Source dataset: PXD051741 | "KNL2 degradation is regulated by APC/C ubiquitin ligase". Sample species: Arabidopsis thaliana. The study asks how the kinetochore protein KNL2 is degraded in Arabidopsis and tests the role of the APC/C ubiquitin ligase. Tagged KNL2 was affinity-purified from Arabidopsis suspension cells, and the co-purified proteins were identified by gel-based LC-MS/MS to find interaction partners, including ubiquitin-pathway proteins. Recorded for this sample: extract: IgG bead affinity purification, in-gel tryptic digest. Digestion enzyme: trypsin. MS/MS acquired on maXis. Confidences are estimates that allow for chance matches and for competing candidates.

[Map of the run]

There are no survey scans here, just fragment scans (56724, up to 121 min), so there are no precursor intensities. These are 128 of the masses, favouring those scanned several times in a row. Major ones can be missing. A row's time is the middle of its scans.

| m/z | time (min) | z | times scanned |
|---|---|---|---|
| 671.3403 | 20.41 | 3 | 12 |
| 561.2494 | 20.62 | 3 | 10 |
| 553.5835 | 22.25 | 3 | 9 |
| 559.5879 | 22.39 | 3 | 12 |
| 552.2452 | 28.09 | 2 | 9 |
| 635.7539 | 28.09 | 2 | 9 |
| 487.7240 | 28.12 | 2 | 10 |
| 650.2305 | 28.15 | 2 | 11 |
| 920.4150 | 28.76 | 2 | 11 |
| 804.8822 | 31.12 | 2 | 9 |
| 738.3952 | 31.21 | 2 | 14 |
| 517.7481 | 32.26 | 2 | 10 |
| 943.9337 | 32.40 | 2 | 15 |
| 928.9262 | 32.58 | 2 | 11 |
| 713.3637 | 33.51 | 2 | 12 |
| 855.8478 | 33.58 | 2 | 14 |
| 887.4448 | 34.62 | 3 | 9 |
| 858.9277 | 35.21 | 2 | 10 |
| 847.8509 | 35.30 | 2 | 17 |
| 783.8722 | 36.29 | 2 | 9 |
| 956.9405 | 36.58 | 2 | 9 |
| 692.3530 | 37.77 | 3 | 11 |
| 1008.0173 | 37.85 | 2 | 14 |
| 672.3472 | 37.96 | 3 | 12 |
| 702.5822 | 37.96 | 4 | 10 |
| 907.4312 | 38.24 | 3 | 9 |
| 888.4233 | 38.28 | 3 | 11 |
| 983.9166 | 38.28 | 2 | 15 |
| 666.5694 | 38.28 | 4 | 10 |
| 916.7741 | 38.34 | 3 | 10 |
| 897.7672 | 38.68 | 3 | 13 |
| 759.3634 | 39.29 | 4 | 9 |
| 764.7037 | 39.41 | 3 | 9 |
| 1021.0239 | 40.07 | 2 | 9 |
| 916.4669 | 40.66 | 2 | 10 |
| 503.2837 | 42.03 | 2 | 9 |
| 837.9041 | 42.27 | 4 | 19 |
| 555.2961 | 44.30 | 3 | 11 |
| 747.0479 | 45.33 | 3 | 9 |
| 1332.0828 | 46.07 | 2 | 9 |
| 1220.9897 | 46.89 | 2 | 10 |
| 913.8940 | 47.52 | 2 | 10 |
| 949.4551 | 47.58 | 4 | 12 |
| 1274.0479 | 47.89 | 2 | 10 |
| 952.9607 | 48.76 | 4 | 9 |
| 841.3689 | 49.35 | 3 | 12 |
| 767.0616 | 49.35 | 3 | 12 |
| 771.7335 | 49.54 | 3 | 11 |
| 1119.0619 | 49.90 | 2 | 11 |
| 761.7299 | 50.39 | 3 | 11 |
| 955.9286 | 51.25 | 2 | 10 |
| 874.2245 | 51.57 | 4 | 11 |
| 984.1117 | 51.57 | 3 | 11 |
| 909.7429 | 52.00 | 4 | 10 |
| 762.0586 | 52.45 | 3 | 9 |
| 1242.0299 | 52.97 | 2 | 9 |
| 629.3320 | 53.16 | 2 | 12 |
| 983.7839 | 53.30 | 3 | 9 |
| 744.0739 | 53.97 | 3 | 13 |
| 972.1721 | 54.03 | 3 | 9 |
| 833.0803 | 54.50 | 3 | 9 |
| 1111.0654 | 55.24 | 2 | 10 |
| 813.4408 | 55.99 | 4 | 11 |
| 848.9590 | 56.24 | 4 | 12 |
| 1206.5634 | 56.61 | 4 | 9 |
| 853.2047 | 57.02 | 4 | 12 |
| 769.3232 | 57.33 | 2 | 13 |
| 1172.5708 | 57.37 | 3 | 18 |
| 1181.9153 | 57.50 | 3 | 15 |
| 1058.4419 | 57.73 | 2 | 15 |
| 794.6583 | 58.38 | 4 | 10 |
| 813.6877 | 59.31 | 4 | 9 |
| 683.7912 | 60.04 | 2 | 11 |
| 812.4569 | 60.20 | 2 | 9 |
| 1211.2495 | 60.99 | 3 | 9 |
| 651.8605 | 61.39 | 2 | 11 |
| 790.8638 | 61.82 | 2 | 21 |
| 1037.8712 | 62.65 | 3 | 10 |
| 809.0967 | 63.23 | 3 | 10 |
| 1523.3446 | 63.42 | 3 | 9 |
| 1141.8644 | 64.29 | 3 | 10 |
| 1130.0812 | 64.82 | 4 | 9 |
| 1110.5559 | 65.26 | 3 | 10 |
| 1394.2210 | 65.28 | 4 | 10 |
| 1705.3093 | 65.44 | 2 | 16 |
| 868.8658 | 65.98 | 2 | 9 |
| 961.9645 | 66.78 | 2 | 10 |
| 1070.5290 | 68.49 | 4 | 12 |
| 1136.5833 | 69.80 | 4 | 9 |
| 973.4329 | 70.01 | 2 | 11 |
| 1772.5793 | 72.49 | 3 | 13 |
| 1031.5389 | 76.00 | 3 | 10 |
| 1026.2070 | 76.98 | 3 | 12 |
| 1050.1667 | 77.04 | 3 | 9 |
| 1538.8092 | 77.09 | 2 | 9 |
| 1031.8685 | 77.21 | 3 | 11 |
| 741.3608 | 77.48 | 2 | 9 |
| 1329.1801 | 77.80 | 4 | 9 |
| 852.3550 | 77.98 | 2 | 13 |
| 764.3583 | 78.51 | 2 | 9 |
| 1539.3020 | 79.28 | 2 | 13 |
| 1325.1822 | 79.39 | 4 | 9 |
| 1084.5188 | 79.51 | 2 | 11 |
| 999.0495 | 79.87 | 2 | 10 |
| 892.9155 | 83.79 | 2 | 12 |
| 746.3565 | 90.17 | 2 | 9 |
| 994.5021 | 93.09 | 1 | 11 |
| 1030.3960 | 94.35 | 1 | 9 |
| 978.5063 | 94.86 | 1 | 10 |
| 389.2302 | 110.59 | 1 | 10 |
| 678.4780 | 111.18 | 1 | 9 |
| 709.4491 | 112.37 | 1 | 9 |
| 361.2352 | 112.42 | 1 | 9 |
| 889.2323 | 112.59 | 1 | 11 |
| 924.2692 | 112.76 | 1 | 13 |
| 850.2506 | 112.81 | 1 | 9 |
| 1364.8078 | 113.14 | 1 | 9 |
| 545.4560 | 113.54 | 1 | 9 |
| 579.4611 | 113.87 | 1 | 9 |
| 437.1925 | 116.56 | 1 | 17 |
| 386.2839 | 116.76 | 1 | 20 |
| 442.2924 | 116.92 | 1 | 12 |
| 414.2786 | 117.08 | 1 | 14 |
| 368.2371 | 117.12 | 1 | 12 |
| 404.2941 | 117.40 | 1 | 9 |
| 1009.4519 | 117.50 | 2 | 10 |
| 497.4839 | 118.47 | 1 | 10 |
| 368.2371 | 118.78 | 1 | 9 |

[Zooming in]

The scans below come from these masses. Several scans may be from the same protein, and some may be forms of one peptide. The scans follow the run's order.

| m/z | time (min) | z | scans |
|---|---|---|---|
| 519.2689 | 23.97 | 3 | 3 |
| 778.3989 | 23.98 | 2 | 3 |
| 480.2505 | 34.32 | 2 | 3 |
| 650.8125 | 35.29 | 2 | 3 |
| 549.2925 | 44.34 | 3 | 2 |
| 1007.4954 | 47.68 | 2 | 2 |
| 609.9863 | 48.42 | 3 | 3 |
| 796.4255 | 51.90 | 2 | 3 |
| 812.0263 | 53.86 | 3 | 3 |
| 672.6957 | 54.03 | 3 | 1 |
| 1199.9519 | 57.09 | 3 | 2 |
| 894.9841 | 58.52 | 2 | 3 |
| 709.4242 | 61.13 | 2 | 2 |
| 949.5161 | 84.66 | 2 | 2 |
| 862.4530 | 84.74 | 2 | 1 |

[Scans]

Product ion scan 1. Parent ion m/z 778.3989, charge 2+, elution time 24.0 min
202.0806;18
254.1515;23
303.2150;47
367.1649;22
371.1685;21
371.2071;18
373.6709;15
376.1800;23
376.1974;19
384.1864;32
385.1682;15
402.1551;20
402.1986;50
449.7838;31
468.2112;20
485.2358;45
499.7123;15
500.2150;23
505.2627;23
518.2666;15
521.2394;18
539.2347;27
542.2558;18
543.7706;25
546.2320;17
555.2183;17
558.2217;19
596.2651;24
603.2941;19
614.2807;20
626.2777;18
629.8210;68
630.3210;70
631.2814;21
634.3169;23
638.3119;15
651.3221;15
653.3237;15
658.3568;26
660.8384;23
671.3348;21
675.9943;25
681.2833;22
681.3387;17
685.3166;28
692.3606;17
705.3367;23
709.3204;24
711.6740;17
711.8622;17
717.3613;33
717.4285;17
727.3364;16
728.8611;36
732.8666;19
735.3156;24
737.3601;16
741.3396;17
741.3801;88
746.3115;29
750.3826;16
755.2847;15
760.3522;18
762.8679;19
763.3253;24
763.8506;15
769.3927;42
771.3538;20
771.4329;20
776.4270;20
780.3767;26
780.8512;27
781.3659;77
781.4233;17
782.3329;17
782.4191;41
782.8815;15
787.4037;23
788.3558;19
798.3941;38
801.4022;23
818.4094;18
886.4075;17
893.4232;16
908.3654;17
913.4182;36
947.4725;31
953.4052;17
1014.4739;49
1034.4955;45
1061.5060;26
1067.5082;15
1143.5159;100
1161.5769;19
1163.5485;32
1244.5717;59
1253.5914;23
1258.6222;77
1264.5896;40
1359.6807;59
Labelled peaks: y2 (303.2150); y8 (947.4725); y10 (1161.5769); y11 (1258.6222); y11 2+ (629.8210); y12 (1359.6807); y13 2+ (728.8611); b10 (1067.5082); b12 (1253.5914); y12-H2O 2+ (671.3348); b7-H2O (692.3606); parent-H2O 2+ (769.3927); y11 2+ 13C (630.3210)
Call: VPTPVDTEVEADKR [0.99]

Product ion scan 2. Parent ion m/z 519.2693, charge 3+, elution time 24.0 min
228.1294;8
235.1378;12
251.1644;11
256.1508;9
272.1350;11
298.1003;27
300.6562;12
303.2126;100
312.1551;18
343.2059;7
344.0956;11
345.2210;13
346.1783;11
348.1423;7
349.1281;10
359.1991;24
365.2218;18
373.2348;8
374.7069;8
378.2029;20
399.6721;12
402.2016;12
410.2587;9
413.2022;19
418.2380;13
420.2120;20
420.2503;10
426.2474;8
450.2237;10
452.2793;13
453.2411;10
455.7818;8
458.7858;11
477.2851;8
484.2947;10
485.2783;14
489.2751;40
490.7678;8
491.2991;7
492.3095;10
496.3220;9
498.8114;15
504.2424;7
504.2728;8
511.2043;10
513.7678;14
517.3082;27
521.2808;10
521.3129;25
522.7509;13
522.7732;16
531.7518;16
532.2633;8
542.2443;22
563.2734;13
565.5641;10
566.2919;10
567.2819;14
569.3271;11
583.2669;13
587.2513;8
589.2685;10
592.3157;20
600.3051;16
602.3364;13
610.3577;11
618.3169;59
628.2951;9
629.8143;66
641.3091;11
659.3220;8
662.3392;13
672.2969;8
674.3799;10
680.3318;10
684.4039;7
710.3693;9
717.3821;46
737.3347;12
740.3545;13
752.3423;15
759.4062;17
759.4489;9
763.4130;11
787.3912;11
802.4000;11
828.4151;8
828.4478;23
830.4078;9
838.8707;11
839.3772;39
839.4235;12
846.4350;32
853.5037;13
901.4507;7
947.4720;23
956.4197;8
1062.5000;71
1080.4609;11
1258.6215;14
Same neutral mass as scan 1, at another charge and at about the same time. Recurring here: scan 1's y2, y8, y11 and y11 2+.
Labelled peaks: y2 (303.2126); y3 (418.2380); y4 (489.2751); y5 (618.3169); y6 (717.3821); y6 2+ (359.1991); y7 (846.4350); y8 (947.4720); y9 (1062.5000); y9 2+ (531.7518); y11 (1258.6215); y11 2+ (629.8143); y11 3+ (420.2120); y12 2+ (680.3318); b7 (710.3693); y5-H2O (600.3051); y5-H2O 2+ (300.6562); y7-H2O (828.4151); y9-H2O 2+ (522.7509); int(PVD) (312.1551); int(TPVD) (413.2022); int(PVDTE) (542.2443); int(PVDTEV) (641.3091)
Call: VPTPVDTEVEADKR [0.99]

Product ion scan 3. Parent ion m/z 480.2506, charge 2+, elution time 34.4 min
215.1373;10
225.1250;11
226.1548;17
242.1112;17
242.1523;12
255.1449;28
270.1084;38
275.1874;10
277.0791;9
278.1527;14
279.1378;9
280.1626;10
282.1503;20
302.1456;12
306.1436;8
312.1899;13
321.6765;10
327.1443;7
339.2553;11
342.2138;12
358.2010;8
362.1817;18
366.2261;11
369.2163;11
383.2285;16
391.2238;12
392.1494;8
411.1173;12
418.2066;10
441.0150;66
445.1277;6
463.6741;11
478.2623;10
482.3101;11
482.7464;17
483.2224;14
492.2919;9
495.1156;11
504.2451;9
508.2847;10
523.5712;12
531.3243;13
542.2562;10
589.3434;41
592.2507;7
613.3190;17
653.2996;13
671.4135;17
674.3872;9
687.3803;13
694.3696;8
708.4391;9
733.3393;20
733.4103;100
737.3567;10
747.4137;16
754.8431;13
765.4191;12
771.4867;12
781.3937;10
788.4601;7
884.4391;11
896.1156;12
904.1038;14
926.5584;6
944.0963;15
Labelled peaks: y4 (492.2919); y5 (589.3434); y7 (747.4137); b3 (270.1084); a3 (242.1112)
Call: DPGTPGFLR [0.90]

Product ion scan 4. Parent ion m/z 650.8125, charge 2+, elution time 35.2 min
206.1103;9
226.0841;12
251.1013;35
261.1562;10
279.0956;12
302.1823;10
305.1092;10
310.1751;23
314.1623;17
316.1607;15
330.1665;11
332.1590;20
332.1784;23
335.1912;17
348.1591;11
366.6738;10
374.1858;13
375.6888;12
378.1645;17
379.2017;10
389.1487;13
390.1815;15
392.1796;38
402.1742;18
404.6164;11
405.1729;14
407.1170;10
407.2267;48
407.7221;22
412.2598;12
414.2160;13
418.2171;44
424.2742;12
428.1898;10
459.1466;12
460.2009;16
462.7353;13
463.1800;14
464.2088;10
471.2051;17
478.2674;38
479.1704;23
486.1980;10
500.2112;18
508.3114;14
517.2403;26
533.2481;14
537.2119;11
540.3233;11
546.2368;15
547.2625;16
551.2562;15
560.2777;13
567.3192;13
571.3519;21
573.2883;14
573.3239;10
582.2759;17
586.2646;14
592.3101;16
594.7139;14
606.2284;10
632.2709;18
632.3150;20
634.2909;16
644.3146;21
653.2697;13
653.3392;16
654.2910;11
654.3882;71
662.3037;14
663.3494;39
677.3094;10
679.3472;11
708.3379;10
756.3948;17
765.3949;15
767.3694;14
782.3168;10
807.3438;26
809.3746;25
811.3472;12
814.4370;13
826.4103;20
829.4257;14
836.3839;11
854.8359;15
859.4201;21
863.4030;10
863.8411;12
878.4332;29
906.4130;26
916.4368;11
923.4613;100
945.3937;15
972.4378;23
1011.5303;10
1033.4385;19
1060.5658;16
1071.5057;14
Labelled peaks: y2 (310.1751); y3 (407.2267); y4 (478.2674); y5 (592.3101); y6 (663.3494); y6 2+ (332.1784); y7 (826.4103); y8 (923.4613); b2 (279.0956); b3 (378.1645); y7-NH3 (809.3746); a2 (251.1013); int(PYA) (332.1590); int(PYANA) (517.2403)
Call: DYVPYANAPYK [0.99]

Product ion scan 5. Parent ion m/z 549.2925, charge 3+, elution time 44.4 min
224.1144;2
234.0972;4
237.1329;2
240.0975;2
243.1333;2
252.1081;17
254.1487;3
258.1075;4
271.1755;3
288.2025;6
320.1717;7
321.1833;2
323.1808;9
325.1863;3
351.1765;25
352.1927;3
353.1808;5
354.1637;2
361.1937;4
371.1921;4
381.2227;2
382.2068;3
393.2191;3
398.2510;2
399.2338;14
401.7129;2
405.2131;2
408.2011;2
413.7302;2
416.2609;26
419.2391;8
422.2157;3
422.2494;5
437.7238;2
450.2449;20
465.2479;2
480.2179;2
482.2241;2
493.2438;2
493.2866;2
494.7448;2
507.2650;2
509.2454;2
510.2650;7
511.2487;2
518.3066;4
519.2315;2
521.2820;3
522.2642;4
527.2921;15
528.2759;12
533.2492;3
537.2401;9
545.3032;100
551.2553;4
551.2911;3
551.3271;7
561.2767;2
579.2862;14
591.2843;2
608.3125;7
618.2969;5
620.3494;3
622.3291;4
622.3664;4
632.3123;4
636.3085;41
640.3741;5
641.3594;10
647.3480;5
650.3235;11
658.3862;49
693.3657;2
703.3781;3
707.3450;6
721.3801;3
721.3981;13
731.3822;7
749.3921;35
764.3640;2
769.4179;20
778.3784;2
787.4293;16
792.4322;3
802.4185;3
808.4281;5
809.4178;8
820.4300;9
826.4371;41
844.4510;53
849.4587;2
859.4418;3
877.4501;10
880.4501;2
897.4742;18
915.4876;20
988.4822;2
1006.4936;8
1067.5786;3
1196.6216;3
Labelled peaks: y7 (749.3921); y8 (820.4300); y9 (877.4501); b15 2+ (693.3657); y7-H2O (731.3822); y8-H2O (802.4185); y8-H2O 2+ (401.7129); y9-H2O (859.4418)
Call: GIVPVMATGASARSSNK [0.25]

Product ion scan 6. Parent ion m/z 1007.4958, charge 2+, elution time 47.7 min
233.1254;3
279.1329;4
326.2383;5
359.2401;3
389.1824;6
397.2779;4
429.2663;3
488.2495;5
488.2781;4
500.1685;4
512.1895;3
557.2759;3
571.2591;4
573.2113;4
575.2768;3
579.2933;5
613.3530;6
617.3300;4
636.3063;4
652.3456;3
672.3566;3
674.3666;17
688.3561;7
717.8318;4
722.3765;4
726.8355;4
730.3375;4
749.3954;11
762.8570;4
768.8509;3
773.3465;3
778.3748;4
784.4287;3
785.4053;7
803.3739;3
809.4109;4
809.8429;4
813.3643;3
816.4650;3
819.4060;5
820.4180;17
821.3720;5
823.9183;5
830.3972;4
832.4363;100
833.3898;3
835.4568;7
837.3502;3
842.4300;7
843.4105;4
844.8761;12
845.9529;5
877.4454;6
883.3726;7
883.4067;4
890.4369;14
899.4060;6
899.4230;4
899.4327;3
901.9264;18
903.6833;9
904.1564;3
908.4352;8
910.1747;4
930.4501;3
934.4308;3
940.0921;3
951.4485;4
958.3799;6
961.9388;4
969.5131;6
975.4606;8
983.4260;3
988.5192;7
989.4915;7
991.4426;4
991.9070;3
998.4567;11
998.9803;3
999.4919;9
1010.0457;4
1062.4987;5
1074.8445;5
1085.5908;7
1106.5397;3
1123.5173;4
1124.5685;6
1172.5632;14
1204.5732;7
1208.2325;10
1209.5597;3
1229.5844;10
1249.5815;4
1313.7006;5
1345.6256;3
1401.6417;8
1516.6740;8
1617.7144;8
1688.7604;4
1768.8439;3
Labelled peaks: y3 (359.2401); y4 (488.2781); y5 (617.3300); y6 (688.3561); y7 (819.4060); y8 (890.4369); y11 (1172.5632); y12 (1229.5844); y14 (1401.6417); y15 (1516.6740); y16 (1617.7144); y17 (1688.7604); y17 2+ (844.8761); b3 (326.2383); b4 (397.2779); b6 (613.3530); b8 (785.4053); b9 (842.4300); b12 (1124.5685); b18 (1768.8439); b12-H2O (1106.5397); parent-NH3 2+ (998.9803)
Call: IVIATDGDGPGQAMAEEIAR [0.99]

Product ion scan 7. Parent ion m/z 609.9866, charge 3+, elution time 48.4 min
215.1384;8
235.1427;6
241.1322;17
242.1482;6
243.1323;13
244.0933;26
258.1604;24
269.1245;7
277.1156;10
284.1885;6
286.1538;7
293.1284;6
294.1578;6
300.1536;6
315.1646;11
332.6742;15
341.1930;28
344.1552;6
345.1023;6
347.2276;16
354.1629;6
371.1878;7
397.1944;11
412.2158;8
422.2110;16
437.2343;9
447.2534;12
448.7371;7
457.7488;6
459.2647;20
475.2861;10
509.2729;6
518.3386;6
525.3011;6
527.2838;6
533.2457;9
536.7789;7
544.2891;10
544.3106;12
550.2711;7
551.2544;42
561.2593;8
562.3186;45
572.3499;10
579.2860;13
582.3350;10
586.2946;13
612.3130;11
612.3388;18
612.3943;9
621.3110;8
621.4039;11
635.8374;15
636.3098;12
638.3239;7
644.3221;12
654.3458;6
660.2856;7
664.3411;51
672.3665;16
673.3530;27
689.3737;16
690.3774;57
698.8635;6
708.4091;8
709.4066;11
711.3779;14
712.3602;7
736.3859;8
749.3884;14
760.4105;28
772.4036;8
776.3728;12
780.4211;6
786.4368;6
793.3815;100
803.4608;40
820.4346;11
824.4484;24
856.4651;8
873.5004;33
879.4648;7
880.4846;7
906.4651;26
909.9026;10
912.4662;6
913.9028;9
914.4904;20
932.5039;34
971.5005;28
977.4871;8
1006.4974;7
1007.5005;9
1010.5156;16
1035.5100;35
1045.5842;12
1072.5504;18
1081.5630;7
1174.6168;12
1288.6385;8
Labelled peaks: y5 (459.2647); y6 (572.3499); y7 (709.4066); y9 (971.5005); y10 (1072.5504); y10 2+ (536.7789); y12 2+ (644.3221); y14 2+ (736.3859); b2 (286.1538); b6-NH3 (638.3239); a2 (258.1604)
Call: WVAAINTTFDHIGGGLR [0.90]

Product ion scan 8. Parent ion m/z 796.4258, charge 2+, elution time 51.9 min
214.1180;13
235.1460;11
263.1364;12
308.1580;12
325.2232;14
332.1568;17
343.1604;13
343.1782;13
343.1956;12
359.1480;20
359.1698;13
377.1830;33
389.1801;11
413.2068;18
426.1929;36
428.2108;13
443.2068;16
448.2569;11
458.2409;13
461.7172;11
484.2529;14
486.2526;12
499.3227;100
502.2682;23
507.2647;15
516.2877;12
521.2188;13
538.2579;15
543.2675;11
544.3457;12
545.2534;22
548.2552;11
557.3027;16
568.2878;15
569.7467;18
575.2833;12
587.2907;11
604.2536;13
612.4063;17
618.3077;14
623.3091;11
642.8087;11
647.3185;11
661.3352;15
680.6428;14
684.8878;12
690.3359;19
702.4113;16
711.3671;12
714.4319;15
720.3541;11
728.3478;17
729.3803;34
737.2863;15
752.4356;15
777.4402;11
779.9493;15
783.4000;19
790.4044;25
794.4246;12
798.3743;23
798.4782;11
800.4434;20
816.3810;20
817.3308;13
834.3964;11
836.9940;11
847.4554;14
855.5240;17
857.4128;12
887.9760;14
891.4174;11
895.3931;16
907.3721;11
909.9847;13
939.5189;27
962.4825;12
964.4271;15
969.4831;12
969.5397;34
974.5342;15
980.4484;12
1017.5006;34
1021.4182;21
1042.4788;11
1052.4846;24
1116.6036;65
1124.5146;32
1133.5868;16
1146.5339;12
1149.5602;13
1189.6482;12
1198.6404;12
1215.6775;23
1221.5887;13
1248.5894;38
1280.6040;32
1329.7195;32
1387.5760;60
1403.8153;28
Labelled peaks: y5 (499.3227); y6 (612.4063); y9 (969.5397); y10 (1116.6036); y11 (1215.6775); y12 (1329.7195); b2 (263.1364); b3 (377.1830); b5 (623.3091); b8 (980.4484); y11-NH3 (1198.6404); b3-H2O (359.1698); b4-H2O (458.2409); a2 (235.1460)
Call: VYNVFDNQLPAALK [0.90]

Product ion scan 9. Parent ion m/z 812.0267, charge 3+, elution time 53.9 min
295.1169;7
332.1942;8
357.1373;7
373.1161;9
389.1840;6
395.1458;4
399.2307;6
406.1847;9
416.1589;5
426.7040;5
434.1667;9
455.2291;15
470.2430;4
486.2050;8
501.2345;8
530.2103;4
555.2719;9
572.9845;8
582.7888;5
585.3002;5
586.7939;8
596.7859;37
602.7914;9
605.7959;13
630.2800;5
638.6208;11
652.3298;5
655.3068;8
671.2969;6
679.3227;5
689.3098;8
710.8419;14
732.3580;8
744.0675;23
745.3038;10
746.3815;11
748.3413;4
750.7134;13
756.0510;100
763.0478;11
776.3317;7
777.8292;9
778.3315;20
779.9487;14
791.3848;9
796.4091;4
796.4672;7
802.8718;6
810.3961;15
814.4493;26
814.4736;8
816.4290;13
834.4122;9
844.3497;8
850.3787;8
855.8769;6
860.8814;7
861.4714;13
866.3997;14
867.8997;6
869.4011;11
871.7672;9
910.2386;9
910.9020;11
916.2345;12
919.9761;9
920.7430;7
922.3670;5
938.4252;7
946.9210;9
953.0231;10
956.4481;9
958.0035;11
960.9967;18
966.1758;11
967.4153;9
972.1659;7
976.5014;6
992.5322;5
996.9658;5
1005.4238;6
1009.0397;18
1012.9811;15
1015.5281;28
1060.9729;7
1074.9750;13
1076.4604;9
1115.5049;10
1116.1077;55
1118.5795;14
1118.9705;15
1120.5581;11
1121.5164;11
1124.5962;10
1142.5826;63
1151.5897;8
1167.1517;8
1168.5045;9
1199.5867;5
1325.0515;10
Labelled peaks: nothing assigned
Call: unknown

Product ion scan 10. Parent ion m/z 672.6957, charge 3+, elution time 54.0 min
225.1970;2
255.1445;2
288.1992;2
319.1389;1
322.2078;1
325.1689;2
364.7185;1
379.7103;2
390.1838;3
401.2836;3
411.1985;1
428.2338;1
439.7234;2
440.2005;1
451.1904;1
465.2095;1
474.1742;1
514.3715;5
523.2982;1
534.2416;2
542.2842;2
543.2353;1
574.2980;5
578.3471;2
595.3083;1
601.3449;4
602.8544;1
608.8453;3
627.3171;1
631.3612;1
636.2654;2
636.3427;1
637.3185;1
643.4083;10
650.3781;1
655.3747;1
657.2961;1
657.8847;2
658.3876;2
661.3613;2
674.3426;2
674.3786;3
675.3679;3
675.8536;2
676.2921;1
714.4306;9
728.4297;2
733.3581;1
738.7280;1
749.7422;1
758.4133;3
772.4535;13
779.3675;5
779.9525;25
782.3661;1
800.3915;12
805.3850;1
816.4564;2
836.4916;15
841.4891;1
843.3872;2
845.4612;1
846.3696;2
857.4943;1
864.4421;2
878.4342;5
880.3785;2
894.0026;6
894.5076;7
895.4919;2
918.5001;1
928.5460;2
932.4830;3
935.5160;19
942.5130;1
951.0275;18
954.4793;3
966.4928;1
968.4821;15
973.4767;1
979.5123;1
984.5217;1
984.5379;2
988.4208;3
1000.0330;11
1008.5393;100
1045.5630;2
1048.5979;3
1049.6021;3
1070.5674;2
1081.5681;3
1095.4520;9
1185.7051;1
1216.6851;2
Labelled peaks: y2 (288.1992); y3 (401.2836); y4 (514.3715); y5 (643.4083); y5 2+ (322.2078); y6 (772.4535); y7 (935.5160); y8 (1048.5979); y10 (1216.6851); y10 2+ (608.8453); b5 (574.2980); b7 (800.3915); b9 (968.4821); b10 (1081.5681); y7-NH3 (918.5001); parent 2+ (1008.5393); y8 13C (1049.6021)
Call: KPNFSPEPALYEEILLR [0.99]

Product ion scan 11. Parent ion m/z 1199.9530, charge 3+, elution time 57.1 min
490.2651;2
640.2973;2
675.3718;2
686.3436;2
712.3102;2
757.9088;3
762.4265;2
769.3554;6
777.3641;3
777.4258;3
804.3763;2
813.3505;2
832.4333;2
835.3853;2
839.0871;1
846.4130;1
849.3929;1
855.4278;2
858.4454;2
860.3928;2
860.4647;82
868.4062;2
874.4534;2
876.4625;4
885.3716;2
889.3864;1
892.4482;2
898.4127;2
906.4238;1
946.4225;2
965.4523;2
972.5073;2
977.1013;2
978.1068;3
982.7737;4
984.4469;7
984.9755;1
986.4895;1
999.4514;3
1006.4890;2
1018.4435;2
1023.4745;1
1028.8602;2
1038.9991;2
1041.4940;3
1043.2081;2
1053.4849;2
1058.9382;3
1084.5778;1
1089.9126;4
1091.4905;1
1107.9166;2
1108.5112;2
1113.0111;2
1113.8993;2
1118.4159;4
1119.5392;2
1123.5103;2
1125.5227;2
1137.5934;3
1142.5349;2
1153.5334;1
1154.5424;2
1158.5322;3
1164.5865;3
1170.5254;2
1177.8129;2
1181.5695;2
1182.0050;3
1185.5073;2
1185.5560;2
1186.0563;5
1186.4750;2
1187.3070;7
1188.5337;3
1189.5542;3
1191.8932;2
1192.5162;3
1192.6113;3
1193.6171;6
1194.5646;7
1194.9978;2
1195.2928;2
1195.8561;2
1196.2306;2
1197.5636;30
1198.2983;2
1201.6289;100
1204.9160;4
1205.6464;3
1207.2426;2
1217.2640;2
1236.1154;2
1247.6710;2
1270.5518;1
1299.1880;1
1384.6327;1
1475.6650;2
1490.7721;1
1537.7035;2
Labelled peaks: nothing assigned
Call: none found

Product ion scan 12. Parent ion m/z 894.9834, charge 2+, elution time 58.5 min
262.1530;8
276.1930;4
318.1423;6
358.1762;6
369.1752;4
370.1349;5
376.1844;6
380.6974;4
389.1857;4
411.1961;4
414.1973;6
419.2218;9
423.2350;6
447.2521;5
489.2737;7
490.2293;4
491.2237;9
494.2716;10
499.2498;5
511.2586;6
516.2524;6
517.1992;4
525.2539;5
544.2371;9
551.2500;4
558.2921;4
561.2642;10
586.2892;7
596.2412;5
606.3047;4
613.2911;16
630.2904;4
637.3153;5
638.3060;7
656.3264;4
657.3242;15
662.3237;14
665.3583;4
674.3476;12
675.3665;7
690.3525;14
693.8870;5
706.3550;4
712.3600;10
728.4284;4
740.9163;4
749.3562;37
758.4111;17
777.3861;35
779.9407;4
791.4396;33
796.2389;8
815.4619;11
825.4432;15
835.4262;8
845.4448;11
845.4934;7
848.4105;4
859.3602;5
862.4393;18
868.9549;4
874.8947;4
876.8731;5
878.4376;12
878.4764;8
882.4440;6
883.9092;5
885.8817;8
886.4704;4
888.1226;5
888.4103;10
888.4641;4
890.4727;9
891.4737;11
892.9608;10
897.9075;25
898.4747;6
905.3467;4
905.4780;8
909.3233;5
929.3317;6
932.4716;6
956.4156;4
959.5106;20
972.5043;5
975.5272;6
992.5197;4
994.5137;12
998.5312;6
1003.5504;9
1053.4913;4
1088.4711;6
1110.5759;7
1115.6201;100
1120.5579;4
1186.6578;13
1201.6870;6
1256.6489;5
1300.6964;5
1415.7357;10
Labelled peaks: y3 (423.2350); y4 (494.2716); y7 (791.4396); y8 (905.4780); y10 (1115.6201); y11 (1186.6578); y12 (1300.6964); y13 (1415.7357); b4 (489.2737); b6 (674.3476); b9 (998.5312); y8-NH3 (888.4641); b5-NH3 (586.2892); b6-NH3 (657.3242); parent-NH3 2+ (886.4704); int(FID) (376.1844); int(IDNA) (414.1973); int(FIDN) (490.2293)
Call: LFIDNAPLNPSIATFR [0.99]

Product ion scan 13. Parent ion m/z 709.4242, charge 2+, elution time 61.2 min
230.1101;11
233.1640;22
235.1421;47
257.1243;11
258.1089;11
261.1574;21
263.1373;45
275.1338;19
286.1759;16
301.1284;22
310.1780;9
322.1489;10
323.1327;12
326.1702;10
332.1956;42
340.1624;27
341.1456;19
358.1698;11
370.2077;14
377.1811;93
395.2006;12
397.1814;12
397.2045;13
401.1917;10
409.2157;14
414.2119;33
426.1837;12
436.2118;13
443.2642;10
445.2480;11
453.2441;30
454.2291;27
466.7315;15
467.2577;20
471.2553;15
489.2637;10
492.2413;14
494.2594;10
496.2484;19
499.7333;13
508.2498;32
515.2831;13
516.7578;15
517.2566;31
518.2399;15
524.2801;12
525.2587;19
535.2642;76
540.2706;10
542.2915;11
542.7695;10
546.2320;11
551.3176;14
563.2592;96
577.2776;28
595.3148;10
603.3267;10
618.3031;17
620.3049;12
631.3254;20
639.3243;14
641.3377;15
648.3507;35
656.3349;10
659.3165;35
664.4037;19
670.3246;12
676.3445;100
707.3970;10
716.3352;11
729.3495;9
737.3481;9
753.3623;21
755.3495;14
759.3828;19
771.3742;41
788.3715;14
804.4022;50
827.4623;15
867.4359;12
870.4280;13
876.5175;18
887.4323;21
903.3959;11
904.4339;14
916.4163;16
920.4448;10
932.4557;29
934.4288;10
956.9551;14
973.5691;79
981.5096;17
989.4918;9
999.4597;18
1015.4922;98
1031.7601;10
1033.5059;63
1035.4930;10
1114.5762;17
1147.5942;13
Labelled peaks: y2 (310.1780); y8 (876.5175); y9 (973.5691); b2 (261.1574); b3 (332.1956); a2 (233.1640)
Call: FLALPGPSLVLYK [0.90]

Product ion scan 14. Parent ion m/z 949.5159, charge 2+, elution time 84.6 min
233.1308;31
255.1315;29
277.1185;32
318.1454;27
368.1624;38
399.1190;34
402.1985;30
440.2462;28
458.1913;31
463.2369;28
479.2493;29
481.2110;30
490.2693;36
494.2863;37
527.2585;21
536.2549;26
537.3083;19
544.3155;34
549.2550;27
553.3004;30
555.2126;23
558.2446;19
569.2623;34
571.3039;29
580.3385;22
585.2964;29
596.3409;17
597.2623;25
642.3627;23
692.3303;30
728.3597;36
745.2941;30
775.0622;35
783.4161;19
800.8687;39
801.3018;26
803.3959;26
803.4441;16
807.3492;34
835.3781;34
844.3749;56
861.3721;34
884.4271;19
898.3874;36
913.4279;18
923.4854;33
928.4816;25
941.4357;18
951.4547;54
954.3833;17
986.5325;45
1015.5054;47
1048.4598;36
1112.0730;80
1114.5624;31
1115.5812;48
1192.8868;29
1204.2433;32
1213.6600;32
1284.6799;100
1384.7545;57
Labelled peaks: y6 (728.3597); y8 (928.4816); y9 (1015.5054); y10 (1114.5624); y11 (1213.6600); y12 (1284.6799); y5-H2O (597.2623); b7-H2O (596.3409)
Call: IGASSVVAVVSSLISMYSK [0.90]

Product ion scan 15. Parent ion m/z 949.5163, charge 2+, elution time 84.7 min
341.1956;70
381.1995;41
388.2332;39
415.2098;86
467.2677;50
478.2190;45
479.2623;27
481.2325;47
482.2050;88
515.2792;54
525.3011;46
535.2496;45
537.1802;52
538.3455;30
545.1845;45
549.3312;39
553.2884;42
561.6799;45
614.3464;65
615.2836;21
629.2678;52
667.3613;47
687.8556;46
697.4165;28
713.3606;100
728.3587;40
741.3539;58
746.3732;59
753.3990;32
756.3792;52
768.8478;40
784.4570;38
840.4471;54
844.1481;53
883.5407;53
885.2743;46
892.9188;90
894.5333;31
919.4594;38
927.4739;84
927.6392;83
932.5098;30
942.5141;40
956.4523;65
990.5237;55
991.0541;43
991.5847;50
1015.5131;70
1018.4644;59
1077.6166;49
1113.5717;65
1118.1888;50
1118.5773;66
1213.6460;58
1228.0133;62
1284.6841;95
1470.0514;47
The same precursor as scan 14 and at about the same time. Recurring here: scan 14's y6, y9, y11 and y12.
Labelled peaks: y5 (615.2836); y6 (728.3587); y9 (1015.5131); y11 (1213.6460); y12 (1284.6841); b6 (515.2792); b7 (614.3464); b9 (784.4570); b10 (883.5407)
Call: IGASSVVAVVSSLISMYSK [0.90]

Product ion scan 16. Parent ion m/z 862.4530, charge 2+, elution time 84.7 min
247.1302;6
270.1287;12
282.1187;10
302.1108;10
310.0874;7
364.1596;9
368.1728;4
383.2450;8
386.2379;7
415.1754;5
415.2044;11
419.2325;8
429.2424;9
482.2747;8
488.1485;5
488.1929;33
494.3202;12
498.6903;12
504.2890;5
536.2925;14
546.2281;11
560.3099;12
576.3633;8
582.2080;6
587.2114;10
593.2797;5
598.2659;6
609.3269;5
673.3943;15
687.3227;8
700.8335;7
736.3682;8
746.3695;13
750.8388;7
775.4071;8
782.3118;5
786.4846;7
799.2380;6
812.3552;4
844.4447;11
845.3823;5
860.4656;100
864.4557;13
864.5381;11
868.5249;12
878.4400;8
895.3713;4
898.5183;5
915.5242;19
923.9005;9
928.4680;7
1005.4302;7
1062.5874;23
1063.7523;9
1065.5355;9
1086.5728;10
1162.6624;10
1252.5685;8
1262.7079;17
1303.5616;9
Labelled peaks: y5 (560.3099); y6 (673.3943); y7 (786.4846); y8 (915.5242); y9 (1062.5874); y11 (1262.7079)
Call: ADFQTVFELLSNALR [0.90]

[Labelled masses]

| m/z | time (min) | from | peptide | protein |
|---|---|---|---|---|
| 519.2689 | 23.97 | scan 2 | VPTPVDTEVEADKR | At1g30680 |
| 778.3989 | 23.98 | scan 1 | VPTPVDTEVEADKR | At1g30680 |
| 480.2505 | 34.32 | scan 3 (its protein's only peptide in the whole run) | DPGTPGFLR | TFB1-1 (rests on one peptide) |
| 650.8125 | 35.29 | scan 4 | DYVPYANAPYK | At1g26850 |
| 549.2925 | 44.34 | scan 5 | GIVPVMATGASARSSNK (only a guess) | - |
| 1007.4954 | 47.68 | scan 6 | IVIATDGDGPGQAMAEEIAR | At1g30680 |
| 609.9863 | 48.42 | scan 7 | WVAAINTTFDHIGGGLR | hypothetical protein (A0A7G2ELM8) |
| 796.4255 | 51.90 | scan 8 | VYNVFDNQLPAALK | DRP1A |
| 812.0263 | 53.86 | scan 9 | unassigned | - |
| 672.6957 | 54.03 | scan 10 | KPNFSPEPALYEEILLR | MEE40 |
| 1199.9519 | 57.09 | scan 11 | unassigned | - |
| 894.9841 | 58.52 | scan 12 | LFIDNAPLNPSIATFR | EMB1796 |
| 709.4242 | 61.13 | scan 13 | FLALPGPSLVLYK | hypothetical protein (A0A7G2F1J9) |
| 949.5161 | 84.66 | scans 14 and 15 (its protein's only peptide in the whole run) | IGASSVVAVVSSLISMYSK | PCMP-H29 (rests on one peptide) |
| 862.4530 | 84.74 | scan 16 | ADFQTVFELLSNALR | hypothetical protein (A0A7G2F1J9) |

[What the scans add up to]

- Scans 1, 2 and 6: 2 peptides of Twinkle homolog protein, chloroplastic/mitochondrial (At1g30680, B5X582). These scans cover residues 90-103 and 343-362 of its 709 residues.
- Scans 13 and 16: 2 peptides of hypothetical protein (AT9943_LOCUS16923, A0A7G2F1J9). These scans cover residues 486-500 and 572-584 of its 658 residues.